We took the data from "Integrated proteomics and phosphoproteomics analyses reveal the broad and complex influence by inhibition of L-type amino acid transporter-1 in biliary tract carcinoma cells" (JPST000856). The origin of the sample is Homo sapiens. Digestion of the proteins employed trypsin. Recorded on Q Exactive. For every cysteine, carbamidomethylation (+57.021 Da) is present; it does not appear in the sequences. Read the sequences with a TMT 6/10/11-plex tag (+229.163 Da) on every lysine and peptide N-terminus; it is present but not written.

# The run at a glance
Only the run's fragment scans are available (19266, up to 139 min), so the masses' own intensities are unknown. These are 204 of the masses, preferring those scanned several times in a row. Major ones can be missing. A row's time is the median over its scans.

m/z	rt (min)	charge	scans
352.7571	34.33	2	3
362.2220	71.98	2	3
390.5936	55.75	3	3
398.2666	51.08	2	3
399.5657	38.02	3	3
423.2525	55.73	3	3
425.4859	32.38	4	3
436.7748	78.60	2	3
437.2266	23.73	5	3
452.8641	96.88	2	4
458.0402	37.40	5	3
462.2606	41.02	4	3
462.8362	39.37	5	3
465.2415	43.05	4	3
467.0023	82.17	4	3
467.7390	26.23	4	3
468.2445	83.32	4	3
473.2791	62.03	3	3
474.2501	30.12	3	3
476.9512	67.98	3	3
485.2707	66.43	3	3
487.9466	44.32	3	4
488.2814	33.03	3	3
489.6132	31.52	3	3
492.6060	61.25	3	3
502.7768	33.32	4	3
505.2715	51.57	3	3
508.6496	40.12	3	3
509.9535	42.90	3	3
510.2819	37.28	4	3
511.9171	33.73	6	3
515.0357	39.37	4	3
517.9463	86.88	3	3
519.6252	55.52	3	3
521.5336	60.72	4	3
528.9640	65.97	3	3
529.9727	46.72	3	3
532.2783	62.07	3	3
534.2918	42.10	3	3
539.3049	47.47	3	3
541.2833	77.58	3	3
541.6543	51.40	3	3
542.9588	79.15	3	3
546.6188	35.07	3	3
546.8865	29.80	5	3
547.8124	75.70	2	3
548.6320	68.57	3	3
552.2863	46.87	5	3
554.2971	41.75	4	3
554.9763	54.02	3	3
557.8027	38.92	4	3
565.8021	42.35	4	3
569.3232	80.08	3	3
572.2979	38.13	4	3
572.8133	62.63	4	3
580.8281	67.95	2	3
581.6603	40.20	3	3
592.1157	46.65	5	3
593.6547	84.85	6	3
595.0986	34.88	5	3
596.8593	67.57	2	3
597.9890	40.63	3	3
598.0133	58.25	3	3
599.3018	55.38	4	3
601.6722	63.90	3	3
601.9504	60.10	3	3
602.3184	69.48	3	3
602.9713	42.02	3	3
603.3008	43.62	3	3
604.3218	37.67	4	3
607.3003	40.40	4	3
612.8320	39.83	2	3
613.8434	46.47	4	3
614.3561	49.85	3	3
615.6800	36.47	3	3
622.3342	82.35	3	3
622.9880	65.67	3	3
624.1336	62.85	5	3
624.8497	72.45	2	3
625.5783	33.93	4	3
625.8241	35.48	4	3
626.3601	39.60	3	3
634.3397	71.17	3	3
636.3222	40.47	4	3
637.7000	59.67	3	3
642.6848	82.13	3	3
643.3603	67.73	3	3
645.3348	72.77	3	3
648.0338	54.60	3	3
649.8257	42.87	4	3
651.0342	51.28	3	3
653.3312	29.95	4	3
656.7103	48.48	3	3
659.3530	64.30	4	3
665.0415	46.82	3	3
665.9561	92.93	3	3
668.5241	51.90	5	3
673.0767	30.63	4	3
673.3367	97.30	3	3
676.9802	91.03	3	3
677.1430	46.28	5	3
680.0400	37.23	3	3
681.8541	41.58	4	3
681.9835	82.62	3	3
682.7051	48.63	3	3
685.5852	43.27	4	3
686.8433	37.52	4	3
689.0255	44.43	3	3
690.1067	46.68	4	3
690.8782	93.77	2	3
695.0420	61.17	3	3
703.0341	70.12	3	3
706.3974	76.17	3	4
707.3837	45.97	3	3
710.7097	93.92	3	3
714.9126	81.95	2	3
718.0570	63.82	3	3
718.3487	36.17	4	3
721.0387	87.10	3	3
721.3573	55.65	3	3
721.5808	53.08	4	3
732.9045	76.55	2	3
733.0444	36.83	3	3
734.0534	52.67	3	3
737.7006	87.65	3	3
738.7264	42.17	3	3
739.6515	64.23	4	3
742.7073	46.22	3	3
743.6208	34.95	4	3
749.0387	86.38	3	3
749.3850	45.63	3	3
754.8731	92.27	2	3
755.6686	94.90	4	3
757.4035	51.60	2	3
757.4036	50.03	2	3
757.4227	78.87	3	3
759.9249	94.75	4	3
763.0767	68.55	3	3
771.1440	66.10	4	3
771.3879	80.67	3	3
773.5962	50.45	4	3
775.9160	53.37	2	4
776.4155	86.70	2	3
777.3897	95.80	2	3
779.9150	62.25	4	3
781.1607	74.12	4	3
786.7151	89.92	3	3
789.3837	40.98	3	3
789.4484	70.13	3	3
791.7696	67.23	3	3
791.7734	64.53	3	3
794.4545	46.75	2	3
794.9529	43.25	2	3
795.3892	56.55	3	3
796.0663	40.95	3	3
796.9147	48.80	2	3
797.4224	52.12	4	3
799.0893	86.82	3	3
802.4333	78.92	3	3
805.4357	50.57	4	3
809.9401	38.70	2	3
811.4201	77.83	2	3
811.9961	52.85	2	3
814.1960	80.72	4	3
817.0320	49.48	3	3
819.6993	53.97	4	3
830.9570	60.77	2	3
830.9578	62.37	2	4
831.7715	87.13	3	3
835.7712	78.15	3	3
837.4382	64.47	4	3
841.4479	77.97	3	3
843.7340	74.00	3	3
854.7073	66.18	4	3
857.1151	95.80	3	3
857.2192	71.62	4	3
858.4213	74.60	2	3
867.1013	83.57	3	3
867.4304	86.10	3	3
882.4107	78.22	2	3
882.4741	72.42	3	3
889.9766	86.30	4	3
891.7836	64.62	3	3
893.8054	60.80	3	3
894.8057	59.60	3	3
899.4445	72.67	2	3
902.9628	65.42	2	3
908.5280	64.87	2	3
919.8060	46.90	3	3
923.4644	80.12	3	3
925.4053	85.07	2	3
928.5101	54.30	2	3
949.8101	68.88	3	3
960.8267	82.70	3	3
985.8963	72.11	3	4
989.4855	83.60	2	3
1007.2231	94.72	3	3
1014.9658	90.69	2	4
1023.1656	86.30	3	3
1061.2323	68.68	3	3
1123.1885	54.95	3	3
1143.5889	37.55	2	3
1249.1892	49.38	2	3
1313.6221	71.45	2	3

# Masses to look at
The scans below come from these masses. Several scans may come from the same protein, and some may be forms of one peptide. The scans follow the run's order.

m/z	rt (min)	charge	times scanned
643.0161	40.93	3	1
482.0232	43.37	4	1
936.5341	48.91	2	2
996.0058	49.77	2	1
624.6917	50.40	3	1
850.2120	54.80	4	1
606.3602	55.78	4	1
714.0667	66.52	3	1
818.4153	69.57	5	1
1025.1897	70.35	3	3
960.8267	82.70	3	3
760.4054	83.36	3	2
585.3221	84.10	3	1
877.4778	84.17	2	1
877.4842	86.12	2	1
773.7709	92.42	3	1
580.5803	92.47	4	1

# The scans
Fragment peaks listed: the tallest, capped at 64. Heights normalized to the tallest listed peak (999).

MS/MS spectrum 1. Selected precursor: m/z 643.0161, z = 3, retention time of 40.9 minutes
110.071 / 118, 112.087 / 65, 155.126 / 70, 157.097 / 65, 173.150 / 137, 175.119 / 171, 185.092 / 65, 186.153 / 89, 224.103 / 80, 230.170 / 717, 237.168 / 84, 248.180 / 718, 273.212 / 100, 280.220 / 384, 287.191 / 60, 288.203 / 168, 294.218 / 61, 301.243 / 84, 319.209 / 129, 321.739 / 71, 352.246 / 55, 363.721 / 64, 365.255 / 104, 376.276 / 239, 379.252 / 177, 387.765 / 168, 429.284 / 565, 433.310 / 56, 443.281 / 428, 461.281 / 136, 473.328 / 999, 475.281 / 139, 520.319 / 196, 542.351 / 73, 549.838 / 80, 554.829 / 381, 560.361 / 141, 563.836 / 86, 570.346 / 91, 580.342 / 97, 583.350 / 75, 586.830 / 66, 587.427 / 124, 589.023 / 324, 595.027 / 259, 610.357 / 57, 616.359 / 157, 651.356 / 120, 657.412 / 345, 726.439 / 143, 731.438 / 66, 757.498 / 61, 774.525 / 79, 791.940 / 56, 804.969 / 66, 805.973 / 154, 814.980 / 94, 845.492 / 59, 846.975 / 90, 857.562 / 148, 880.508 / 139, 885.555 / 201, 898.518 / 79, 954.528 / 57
Candidates:
  KM[+15.9949]SQPGS[+79.9663]PSPK (98%)
Peak identities:
cleaved tag	230.170
y2^2+	237.168
b1^2+	294.218
y5-H3PO4^2+	363.721
y1	376.276
y2	473.328
b4^2+	475.281
y3-H2O	542.351
y3	560.361
b7-H3PO4^2+	586.830
b1	587.427
precursor-H3PO4^3+	610.357
y4	657.412
y5-H3PO4	726.439
b3-CH4SO	757.498
y7-H3PO4	880.508
b4-CH4SO	885.555

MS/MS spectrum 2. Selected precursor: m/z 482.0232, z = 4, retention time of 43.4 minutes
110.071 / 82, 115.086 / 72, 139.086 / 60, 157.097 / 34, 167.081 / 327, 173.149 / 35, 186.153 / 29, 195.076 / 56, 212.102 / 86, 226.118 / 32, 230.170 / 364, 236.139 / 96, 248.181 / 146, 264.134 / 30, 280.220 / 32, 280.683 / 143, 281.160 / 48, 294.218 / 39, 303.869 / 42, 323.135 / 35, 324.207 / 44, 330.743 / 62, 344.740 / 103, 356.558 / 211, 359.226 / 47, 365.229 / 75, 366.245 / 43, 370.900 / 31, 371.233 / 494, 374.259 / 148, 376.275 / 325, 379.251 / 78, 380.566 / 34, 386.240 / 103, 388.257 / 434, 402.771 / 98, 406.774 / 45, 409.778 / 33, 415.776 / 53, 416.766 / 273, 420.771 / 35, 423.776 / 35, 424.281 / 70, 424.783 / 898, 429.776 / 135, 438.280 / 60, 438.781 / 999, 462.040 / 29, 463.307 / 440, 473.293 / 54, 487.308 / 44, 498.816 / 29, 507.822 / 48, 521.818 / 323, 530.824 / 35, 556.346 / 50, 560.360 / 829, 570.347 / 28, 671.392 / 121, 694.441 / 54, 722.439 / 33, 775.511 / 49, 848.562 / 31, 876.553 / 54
Candidates:
  KTSTPS[+79.9663]PQPSK (95%)
Peak identities:
PQ internal	226.118
cleaved tag	230.170
y3^2+	280.683
b1^2+	294.218
b2^2+	344.740
y1	376.275
b3-H2O^2+	379.251
b3^2+	388.257
b4-H2O^2+	429.776
b4^2+	438.781
y2	463.307
b5^2+	487.308
b6-H3PO4^2+	521.818
y3	560.360
b7-H3PO4^2+	570.347
y4-NH3	671.392
b3	775.511
a4	848.562
b4	876.553

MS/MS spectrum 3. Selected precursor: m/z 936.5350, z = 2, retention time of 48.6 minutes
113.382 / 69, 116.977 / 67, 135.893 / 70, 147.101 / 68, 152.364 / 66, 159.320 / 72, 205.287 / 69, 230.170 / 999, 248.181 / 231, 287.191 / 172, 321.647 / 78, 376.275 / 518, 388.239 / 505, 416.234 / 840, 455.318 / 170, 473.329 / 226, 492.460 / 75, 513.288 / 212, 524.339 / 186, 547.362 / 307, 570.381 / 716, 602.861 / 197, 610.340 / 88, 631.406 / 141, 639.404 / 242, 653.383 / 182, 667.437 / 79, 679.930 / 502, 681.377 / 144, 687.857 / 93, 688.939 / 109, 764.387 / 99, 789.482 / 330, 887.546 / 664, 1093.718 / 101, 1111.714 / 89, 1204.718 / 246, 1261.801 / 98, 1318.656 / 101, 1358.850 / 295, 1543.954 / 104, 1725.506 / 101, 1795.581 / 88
Candidates:
  GEPPAPKS[+79.9663]PPK (99%)
Peak identities:
cleaved tag	230.170
b1	287.191
y1	376.275
a2	388.239
b2	416.234
y2-H2O	455.318
y2	473.329
b3	513.288
y6-H3PO4^2+	547.362
y3	570.381
b8-H3PO4^2+	602.861
b4	610.340
y8-H3PO4^2+	631.406
y4-H3PO4	639.404
a5	653.383
y9-H3PO4^2+	679.930
b5	681.377
precursor-H3PO4^2+	887.546
y6-H3PO4	1093.718
b8-H3PO4	1204.718
y8-H3PO4	1261.801
y9-H3PO4	1358.850

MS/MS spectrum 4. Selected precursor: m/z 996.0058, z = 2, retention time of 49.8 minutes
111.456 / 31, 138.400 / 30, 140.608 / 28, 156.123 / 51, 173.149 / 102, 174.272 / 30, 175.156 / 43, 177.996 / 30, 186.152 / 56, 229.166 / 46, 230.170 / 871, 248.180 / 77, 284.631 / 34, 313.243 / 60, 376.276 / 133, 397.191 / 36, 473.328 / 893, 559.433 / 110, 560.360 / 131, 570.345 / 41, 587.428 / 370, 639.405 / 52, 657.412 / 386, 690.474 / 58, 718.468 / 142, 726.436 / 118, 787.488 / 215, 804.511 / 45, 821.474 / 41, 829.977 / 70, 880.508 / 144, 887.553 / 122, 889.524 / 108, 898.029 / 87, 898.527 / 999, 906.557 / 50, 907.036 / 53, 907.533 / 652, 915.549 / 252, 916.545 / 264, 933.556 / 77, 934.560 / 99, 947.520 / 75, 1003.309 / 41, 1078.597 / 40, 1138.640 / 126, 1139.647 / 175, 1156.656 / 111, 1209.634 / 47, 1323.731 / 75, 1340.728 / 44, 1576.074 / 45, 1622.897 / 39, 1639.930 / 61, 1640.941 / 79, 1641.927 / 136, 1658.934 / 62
Compared with scan 1, the neutral mass is about 63.97 Da heavier. Shared peaks include that scan's b1, y1, y2, y3 and y4.
Candidates:
  KMS[+79.9663]QPGS[+79.9663]PSPK (98%)
Peak identities:
cleaved tag	230.170
y1	376.276
y2	473.328
a1	559.433
y3	560.360
b1	587.428
y4-H2O	639.405
y4	657.412
a2	690.474
b2	718.468
y5-H3PO4	726.436
b3-H3PO4	787.488
y7-H3PO4	880.508
b4-H3PO4	915.549
b4-H3PO4 M+1	916.545

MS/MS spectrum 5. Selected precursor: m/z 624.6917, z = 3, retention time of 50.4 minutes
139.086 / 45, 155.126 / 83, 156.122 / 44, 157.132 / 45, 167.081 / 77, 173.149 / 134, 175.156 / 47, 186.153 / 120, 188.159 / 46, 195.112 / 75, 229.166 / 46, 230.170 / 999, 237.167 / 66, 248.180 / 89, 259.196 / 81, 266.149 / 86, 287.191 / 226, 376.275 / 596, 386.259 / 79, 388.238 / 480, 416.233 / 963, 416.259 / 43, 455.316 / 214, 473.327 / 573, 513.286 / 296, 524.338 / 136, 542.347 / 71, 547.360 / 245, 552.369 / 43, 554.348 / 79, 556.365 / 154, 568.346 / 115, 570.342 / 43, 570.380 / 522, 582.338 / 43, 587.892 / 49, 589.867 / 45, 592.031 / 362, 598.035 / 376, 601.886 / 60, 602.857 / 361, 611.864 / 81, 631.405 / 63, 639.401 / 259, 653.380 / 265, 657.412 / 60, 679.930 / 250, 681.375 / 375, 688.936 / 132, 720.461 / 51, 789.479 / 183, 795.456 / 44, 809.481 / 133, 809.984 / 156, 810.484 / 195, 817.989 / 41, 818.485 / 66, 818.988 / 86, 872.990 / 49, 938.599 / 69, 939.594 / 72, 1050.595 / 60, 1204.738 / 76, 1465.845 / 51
The same neutral mass as scan 3, at another charge, but 2 min later. Shared peaks include that scan's b1, b2, b3, b5, y1, y2 and y3.
Candidates:
  GEPPAPKS[+79.9663]PPK (99%)
Peak identities:
PP internal	195.112
cleaved tag	230.170
y2^2+	237.167
a1	259.196
PPA internal	266.149
b1	287.191
y1	376.275
a2	388.238
b2	416.233
y2-H2O	455.316
y2	473.327
b3	513.286
y6-H3PO4^2+	547.360
y3-H2O	552.369
b7^2+	568.346
y3	570.380
precursor-H3PO4^3+	592.031
b8-H3PO4^2+	602.857
y8-H3PO4^2+	631.405
y4-H3PO4	639.401
a5	653.380
y9-H3PO4^2+	679.930
b5	681.375
PPAPK internal	720.461

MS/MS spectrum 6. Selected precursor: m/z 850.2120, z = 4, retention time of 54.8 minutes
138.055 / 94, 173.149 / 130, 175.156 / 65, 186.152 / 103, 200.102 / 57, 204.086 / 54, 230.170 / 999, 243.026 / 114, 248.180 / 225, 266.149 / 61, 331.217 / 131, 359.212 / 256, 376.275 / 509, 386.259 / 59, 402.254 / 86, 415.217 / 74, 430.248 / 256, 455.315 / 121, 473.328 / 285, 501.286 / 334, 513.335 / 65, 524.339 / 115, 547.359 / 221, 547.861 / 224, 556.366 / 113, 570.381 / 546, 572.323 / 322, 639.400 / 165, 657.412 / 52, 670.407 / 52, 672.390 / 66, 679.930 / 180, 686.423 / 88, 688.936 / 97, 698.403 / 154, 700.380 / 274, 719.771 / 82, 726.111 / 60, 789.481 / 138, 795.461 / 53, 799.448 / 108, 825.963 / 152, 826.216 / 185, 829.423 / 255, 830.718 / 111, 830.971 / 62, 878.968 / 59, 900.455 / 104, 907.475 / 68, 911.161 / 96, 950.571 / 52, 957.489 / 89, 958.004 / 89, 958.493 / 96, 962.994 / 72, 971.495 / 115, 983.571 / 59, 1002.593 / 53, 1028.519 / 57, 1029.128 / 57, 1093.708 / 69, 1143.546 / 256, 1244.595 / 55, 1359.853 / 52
Relative to scan 3, the neutral mass is about 1525.76 Da heavier. Recurring here: scan 3's y1, y2 and y3.
Candidates:
  EAAAQEAGADTPGKGEPPAPKS[+79.9663]PPK (99%)
Peak identities:
AQ internal	200.102
cleaved tag	230.170
PPA internal	266.149
a1	331.217
b1	359.212
y1	376.275
a2	402.254
b2	430.248
y2-H2O	455.315
y2	473.328
b3	501.286
y6-H3PO4^2+	547.359
y6-H3PO4^2+ M+1	547.861
y3	570.381
b4	572.323
y4-H3PO4	639.400
a5	672.390
y9-H3PO4^2+	679.930
PGKGE internal	698.403
b5	700.380
b6	829.423
b7	900.455
b8	957.489
b8 M+1	958.493
b16^2+	971.495
b9	1028.519
y6-H3PO4	1093.708
b10	1143.546
b11	1244.595

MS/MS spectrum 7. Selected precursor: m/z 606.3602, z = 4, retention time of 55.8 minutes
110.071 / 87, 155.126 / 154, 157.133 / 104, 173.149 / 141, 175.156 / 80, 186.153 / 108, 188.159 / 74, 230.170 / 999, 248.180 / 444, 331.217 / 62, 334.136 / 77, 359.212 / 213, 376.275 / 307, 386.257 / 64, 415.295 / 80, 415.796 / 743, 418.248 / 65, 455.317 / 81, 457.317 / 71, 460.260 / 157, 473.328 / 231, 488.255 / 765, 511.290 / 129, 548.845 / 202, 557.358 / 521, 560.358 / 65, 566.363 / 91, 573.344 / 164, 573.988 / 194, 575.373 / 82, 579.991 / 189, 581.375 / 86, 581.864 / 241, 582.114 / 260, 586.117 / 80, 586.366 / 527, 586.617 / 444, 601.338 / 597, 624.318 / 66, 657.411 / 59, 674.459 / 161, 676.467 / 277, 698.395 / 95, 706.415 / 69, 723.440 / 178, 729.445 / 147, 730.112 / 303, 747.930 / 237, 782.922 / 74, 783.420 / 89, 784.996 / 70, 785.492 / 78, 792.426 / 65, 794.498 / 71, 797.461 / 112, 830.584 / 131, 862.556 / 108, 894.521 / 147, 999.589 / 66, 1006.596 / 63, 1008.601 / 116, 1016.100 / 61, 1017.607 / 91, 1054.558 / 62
Candidates:
  EEIPVQEKT[+79.9663]PKK (98%)
Peak identities:
cleaved tag	230.170
a1	331.217
b1	359.212
y1	376.275
y3^2+	415.796
y4-H3PO4^2+	457.317
a2	460.260
b2	488.255
a3	573.344
precursor-H3PO4^4+	581.864
precursor-H3PO4^4+ M+1	582.114
b3	601.338
b4	698.395
b8^2+	706.415
b9-H3PO4^2+	747.930
b5	797.461
y3	830.584
y9-H3PO4^2+	862.556
b7	1054.558

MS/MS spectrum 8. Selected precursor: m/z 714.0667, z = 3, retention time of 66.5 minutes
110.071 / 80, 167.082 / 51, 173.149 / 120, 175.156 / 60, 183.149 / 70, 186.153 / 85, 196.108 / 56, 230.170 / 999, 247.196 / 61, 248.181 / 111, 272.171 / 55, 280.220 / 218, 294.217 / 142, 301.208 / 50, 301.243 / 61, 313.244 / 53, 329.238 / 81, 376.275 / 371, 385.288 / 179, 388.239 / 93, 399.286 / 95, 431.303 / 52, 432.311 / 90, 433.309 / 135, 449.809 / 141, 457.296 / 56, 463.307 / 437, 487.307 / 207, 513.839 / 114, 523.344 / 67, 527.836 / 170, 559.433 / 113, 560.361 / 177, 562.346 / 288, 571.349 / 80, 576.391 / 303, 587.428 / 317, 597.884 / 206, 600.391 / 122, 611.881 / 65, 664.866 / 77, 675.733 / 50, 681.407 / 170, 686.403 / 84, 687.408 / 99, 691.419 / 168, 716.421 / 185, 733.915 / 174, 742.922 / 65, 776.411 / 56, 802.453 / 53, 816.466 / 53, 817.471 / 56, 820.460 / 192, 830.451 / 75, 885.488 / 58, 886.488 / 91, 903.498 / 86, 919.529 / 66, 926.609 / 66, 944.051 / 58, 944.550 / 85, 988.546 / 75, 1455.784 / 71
Candidates:
  KPLEQS[+79.9663]VEDLSK (99%)
Peak identities:
cleaved tag	230.170
b1^2+	294.217
y1	376.275
b3^2+	399.286
y2	463.307
b5^2+	527.836
a1	559.433
b6-H3PO4^2+	562.346
y3	576.391
b1	587.428
b7-H3PO4^2+	611.881
precursor-H3PO4^3+	681.407
y4	691.419
b9-H3PO4^2+	733.915
y5-H2O	802.453
y5	820.460
y6	919.529
b4	926.609
y7-H3PO4	988.546
y11-H3PO4	1455.784

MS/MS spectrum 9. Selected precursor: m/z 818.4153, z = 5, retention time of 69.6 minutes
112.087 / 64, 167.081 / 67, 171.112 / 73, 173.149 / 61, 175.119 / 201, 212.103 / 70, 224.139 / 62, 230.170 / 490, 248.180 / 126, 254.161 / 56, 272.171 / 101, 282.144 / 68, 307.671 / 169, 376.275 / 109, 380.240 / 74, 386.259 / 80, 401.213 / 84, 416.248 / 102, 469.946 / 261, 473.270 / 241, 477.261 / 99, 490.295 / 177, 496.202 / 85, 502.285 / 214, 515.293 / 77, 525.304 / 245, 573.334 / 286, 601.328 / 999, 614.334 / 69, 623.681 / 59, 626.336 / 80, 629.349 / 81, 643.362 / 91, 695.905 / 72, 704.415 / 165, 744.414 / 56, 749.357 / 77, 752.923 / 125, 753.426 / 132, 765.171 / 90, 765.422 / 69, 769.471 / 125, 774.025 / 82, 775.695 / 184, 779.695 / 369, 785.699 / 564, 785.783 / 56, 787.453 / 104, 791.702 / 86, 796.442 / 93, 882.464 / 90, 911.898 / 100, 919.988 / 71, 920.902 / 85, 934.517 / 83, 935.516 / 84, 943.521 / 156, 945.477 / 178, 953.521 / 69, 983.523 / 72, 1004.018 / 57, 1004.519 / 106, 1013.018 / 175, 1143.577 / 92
Candidates:
  WGQPPSPTPVPRPPDADPNT[+79.9663]PS[+79.9663]PKPLEGRPER (75%)
  WGQPPSPT[+79.9663]PVPRPPDADPNTPS[+79.9663]PKPLEGRPER (10%)
Peak identities for the leading candidate:
imm(R-NH3)	112.087
y1	175.119
PN internal	212.103
cleaved tag	230.170
PR internal	254.161
PPS internal	282.144
y5^2+	307.671
y3	401.213
b1	416.248
y10^3+	469.946
b2	473.270
y8^2+	477.261
PPDAD internal	496.202
a3	573.334
b3	601.328
y5	614.334
y10-NH3^2+	695.905
y10^2+	704.415
b12^2+	765.422
y12-H3PO4^2+	787.453
b6	882.464
b15^2+	919.988
y8	953.521
b17-H2O^2+	1004.018
b17-H2O^2+ M+1	1004.519
b17^2+	1013.018

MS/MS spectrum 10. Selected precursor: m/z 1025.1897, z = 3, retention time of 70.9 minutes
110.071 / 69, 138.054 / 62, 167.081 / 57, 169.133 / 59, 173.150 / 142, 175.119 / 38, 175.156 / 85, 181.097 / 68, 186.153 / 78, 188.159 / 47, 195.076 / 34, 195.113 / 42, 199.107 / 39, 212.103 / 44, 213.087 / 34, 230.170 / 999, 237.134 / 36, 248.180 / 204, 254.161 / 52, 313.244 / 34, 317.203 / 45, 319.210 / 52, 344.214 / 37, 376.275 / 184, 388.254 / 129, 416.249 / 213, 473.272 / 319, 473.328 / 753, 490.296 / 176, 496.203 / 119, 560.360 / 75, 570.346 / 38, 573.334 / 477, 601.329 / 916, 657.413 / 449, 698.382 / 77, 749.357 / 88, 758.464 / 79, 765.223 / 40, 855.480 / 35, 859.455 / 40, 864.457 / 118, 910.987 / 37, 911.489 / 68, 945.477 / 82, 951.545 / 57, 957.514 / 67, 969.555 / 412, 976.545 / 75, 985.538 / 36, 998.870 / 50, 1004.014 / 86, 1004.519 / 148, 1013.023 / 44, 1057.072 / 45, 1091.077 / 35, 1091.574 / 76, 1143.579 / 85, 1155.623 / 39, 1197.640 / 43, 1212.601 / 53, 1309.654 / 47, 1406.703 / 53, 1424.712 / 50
Candidates:
  WGQPPS[+79.9663]PTPVPRPPDADPNTPSPK (75%)
  WGQPPSPT[+79.9663]PVPRPPDADPNTPSPK (25%)
Peak identities for the leading candidate:
PT-H2O internal	181.097
PP internal	195.113
PT internal	199.107
PN internal	212.103
PD internal	213.087
cleaved tag	230.170
PR internal	254.161
y1	376.275
a1	388.254
b1	416.249
b2	473.272
y2	473.328
PPDAD internal	496.203
y3	560.360
a3	573.334
b3	601.329
y4	657.413
b4	698.382
y5	758.464
y6-NH3	855.480
y14^2+	859.455
b6-H3PO4	864.457
b15-H3PO4^2+	910.987
b15-H3PO4^2+ M+1	911.489
y7-H2O	951.545
y16^2+	957.514
y7	969.555
b17-H3PO4^2+	1004.014
b17-H3PO4^2+ M+1	1004.519
y19-H3PO4^2+	1091.077
y19-H3PO4^2+ M+1	1091.574
y9	1155.623

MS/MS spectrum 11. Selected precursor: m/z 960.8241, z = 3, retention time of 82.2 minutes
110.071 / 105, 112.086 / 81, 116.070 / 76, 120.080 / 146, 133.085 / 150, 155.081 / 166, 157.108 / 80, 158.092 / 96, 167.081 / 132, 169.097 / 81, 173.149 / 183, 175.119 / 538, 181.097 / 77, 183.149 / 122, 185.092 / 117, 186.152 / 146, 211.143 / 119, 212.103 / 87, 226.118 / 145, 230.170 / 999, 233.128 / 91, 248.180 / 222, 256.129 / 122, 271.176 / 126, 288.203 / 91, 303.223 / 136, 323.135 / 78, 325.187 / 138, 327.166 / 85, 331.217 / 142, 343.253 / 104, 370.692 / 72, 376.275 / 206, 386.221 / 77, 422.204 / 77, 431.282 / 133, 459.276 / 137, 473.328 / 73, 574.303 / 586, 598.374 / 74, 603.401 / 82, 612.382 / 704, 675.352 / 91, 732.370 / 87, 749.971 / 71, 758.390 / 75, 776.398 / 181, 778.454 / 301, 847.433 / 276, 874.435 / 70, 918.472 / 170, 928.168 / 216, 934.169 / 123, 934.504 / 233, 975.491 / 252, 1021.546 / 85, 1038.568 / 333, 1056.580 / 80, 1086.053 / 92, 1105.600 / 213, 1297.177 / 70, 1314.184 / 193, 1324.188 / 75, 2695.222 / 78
Candidates:
  TGADTTAAGPLFQQRPYPS[+79.9663]PGAVLR (99%)
Peak identities:
imm(R-NH3)	112.086
imm(F)	120.080
GP internal	155.081
y1-H2O	157.108
y1-NH3	158.092
y1	175.119
PL-CO internal	183.149
PL internal	211.143
AGP internal	226.118
cleaved tag	230.170
y2-NH3	271.176
y2	288.203
a1	303.223
PGAV internal	325.187
b1	331.217
a3	431.282
b3	459.276
b4	574.303
y6	612.382
b5	675.352
b6-H2O	758.390
b6	776.398
y8-H3PO4	778.454
b7	847.433
b8	918.472
precursor-H3PO4^3+	928.168
b9	975.491
y10-H3PO4	1038.568
b19-H3PO4^2+	1086.053

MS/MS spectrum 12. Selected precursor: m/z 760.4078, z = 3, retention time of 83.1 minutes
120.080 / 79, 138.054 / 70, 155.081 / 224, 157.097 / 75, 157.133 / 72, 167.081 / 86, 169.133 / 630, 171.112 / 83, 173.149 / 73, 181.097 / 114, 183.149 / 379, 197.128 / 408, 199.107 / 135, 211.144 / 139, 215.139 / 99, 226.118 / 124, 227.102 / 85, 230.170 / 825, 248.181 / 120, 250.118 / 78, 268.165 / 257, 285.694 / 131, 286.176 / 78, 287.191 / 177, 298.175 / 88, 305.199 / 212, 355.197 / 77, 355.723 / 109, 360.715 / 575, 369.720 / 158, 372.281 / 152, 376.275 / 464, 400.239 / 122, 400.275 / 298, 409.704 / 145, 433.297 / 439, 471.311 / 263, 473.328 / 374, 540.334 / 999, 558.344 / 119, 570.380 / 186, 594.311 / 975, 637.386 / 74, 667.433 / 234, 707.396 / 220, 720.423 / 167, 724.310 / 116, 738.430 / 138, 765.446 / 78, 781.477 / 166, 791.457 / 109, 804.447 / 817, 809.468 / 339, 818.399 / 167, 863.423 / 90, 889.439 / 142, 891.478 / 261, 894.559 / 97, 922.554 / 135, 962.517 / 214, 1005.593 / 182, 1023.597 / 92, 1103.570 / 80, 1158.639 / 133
Candidates:
  MGNAAGSAEQPAGPAAPPPK via the M+2 peak (75%)
Peak identities:
cleaved tag	230.170
y3^2+	285.694
y1	376.275
y2	473.328
y3	570.380
y4	667.433
b7	818.399
b8	889.439

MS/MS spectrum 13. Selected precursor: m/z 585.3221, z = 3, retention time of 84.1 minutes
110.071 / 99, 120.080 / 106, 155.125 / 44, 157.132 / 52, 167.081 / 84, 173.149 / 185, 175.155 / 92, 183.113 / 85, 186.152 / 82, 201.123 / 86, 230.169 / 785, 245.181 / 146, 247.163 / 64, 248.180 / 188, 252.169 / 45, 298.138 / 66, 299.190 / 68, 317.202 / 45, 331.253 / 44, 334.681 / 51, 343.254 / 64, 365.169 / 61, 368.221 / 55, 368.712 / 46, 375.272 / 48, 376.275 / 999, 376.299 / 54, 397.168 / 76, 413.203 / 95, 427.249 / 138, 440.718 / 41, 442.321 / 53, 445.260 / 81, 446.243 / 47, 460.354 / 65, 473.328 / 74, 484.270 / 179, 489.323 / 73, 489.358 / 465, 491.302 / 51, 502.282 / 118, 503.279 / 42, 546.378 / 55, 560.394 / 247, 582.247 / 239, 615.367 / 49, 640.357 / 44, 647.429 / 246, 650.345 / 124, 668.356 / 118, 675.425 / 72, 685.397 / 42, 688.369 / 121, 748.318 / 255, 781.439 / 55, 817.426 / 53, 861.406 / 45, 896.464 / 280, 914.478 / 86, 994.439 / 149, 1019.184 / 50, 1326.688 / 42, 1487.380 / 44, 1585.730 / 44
Candidates:
  S[+79.9663]QGPSLDLSALK (98%)
Peak identities:
SL-H2O internal	183.113
SL internal	201.123
cleaved tag	230.169
y2^2+	245.181
y1	376.275
b1	397.168
PSLD internal	413.203
b2-H3PO4	427.249
b3-H3PO4	484.270
y2	489.358
y3	560.394
b3	582.247
y10^2+	615.367
y4	647.429
b5-H3PO4	668.356
b5-H2O	748.318
b6-H3PO4	781.439
b6-H2O	861.406
b7-H3PO4	896.464
b7	994.439

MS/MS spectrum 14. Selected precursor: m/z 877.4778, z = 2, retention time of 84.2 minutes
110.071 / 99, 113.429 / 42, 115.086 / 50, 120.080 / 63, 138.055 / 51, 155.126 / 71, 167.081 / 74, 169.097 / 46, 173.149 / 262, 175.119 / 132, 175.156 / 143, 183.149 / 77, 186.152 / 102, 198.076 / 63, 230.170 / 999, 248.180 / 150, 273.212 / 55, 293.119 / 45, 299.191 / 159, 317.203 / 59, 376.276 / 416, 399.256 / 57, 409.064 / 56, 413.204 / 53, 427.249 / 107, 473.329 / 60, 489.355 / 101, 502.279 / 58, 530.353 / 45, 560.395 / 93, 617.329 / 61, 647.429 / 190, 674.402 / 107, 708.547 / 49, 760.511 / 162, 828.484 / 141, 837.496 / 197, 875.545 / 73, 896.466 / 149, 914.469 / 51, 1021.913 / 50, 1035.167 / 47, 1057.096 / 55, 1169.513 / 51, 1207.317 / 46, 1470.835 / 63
The same neutral mass as scan 13, in a different charge state and at about the same time. A modification may sit on another residue here, which would move the fragments between the two sites. Recurring here: that scan's y1, y2, y3 and y4.
Candidates:
  SQGPS[+79.9663]LDLSALK (95%)
Peak identities:
cleaved tag	230.170
b1	317.203
y1	376.276
b2-H2O	427.249
y2	489.355
b3	502.279
y3	560.395
y4	647.429
y5	760.511
precursor-H3PO4^2+	828.484
y6	875.545
b7-H3PO4	896.466

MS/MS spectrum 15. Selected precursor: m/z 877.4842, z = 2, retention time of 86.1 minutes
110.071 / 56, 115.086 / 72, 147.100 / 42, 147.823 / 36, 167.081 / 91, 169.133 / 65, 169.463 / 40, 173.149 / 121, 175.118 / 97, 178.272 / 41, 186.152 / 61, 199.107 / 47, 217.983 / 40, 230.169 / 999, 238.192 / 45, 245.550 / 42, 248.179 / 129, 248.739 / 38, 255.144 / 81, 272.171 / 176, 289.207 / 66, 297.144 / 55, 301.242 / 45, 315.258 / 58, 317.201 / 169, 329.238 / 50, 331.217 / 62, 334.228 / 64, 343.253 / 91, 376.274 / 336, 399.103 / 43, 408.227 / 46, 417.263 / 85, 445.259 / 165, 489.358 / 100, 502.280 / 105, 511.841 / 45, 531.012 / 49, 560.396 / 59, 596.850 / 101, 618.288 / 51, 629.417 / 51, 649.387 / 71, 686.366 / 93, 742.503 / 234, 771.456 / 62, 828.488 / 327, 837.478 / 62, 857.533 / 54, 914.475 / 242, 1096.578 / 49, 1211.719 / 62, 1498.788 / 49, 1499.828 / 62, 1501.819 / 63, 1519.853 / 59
The same neutral mass as scan 13, in a different charge state, but 2 min later. A modification may sit on another residue here, which would move the fragments between the two sites. Shared peaks include scan 13's y1, y2 and y3.
Candidates:
  SQGPSLDLS[+79.9663]ALK (90%)
Peak identities:
cleaved tag	230.169
a1	289.207
b1	317.201
y1	376.274
a2	417.263
b2	445.259
y2	489.358
b3	502.280
y3	560.396
y4-H3PO4	629.417
b5	686.366
y5-H3PO4	742.503
precursor-H3PO4^2+	828.488
y6-H3PO4	857.533
b7	914.475
b9-H3PO4	1096.578
y10-H3PO4	1211.719

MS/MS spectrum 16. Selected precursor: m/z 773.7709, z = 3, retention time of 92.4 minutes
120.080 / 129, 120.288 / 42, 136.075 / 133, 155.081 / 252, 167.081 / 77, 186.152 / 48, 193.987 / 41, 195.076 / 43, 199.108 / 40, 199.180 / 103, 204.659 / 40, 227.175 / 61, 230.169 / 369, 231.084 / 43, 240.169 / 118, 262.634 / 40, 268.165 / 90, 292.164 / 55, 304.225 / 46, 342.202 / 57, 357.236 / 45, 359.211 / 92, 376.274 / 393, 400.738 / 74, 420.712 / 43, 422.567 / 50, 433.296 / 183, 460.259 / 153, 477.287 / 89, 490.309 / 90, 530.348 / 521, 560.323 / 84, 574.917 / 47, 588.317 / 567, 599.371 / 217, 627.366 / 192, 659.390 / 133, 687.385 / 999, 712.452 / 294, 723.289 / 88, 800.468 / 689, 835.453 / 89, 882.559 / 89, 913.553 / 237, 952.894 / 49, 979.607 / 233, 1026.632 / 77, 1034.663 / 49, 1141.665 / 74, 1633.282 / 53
Candidates:
  ETQVILLDTPGIIS[+79.9663]PGK (99%)
Peak identities:
PG internal	155.081
TP internal	199.108
IL-CO internal	199.180
IL internal	227.175
cleaved tag	230.169
PGI internal	268.165
LLD internal	342.202
b1	359.211
y1	376.274
y2	433.296
b2	460.259
y8-H3PO4^2+	490.309
y3	530.348
a3	560.323
b3	588.317
y4-H3PO4	599.371
a4	659.390
b4	687.385
y5-H3PO4	712.452
b5	800.468
y7-H3PO4	882.559
b6	913.553
y8-H3PO4	979.607
b7	1026.632
b8	1141.665

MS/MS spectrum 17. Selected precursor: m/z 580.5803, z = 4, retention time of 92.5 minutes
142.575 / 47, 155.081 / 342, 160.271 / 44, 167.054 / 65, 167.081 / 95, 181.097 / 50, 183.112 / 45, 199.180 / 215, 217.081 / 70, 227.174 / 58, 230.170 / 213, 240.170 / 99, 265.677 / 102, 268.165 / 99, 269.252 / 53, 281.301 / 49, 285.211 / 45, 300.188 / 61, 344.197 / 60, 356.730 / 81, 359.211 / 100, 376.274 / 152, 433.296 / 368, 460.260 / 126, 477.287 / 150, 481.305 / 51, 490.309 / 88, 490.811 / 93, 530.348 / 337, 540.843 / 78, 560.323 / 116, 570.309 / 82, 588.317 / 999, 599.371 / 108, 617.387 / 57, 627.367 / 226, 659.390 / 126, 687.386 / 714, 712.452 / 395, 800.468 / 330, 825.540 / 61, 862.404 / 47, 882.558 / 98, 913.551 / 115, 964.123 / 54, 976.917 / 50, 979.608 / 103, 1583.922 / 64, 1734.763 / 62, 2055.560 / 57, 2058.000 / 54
Same neutral mass as scan 16, at another charge and at about the same time. Recurring here: scan 16's b2, b3, b4, b5, b6, y1, y2 and y3.
Candidates:
  ETQVILLDTPGIIS[+79.9663]PGK (99%)
Peak identities:
PG internal	155.081
IL-CO internal	199.180
DT internal	217.081
IL internal	227.174
cleaved tag	230.170
y3^2+	265.677
PGI internal	268.165
y4-H3PO4^2+	300.188
y5-H3PO4^2+	356.730
b1	359.211
y1	376.274
y2	433.296
b2	460.260
y8-H3PO4^2+	490.309
y8-H3PO4^2+ M+1	490.811
y3	530.348
a3	560.323
b3-H2O	570.309
b3	588.317
y4-H3PO4	599.371
a4	659.390
b4	687.386
y5-H3PO4	712.452
b5	800.468
y6-H3PO4	825.540
y7-H3PO4	882.558
b6	913.551
y8-H3PO4	979.608

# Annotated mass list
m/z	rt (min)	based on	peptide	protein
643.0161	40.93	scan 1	KM[+15.9949]SQPGS[+79.9663]PSPK	CHD4
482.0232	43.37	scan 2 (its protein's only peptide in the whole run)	KTSTPS[+79.9663]PQPSK	SMC5 (rests on one peptide)
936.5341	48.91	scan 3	GEPPAPKS[+79.9663]PPK	FMNL1
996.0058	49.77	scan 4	KMS[+79.9663]QPGS[+79.9663]PSPK	CHD4
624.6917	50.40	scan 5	GEPPAPKS[+79.9663]PPK	FMNL1
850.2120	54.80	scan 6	EAAAQEAGADTPGKGEPPAPKS[+79.9663]PPK	FMNL1
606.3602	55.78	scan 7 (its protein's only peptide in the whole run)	EEIPVQEKT[+79.9663]PKK	RAD51AP1 (rests on one peptide)
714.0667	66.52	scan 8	KPLEQS[+79.9663]VEDLSK	FMNL1
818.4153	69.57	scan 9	WGQPPSPTPVPRPPDADPNT[+79.9663]PS[+79.9663]PKPLEGRPER (site uncertain)	CHD4
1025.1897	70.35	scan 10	WGQPPS[+79.9663]PTPVPRPPDADPNTPSPK (site uncertain)	CHD4
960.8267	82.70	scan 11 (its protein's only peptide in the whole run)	TGADTTAAGPLFQQRPYPS[+79.9663]PGAVLR	PQBP1 (rests on one peptide)
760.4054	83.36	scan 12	MGNAAGSAEQPAGPAAPPPK via the M+2 peak (uncertain)	FMNL1, if the peptide is right
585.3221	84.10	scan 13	S[+79.9663]QGPSLDLSALK	FMNL1
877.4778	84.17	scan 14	SQGPS[+79.9663]LDLSALK	FMNL1
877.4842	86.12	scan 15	SQGPSLDLS[+79.9663]ALK	FMNL1
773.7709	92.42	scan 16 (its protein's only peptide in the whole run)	ETQVILLDTPGIIS[+79.9663]PGK	ERAL1 (rests on one peptide)
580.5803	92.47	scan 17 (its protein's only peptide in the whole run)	ETQVILLDTPGIIS[+79.9663]PGK	ERAL1 (rests on one peptide)

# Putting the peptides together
- Scans 1, 4, 9 and 10: 3 peptides of Chromodomain-helicase-DNA-binding protein 4 (CHD4, Q14839). These scans cover residues 510-541 and 1529-1539 of its 1912 residues.
- Scans 3, 5, 6, 8, 13, 14 and 15: 4 peptides of Formin-like protein 1 (FMNL1, O95466). These scans cover residues 179-190, 685-696 and 1010-1034 of its 1100 residues. Scan 12 may belong here too.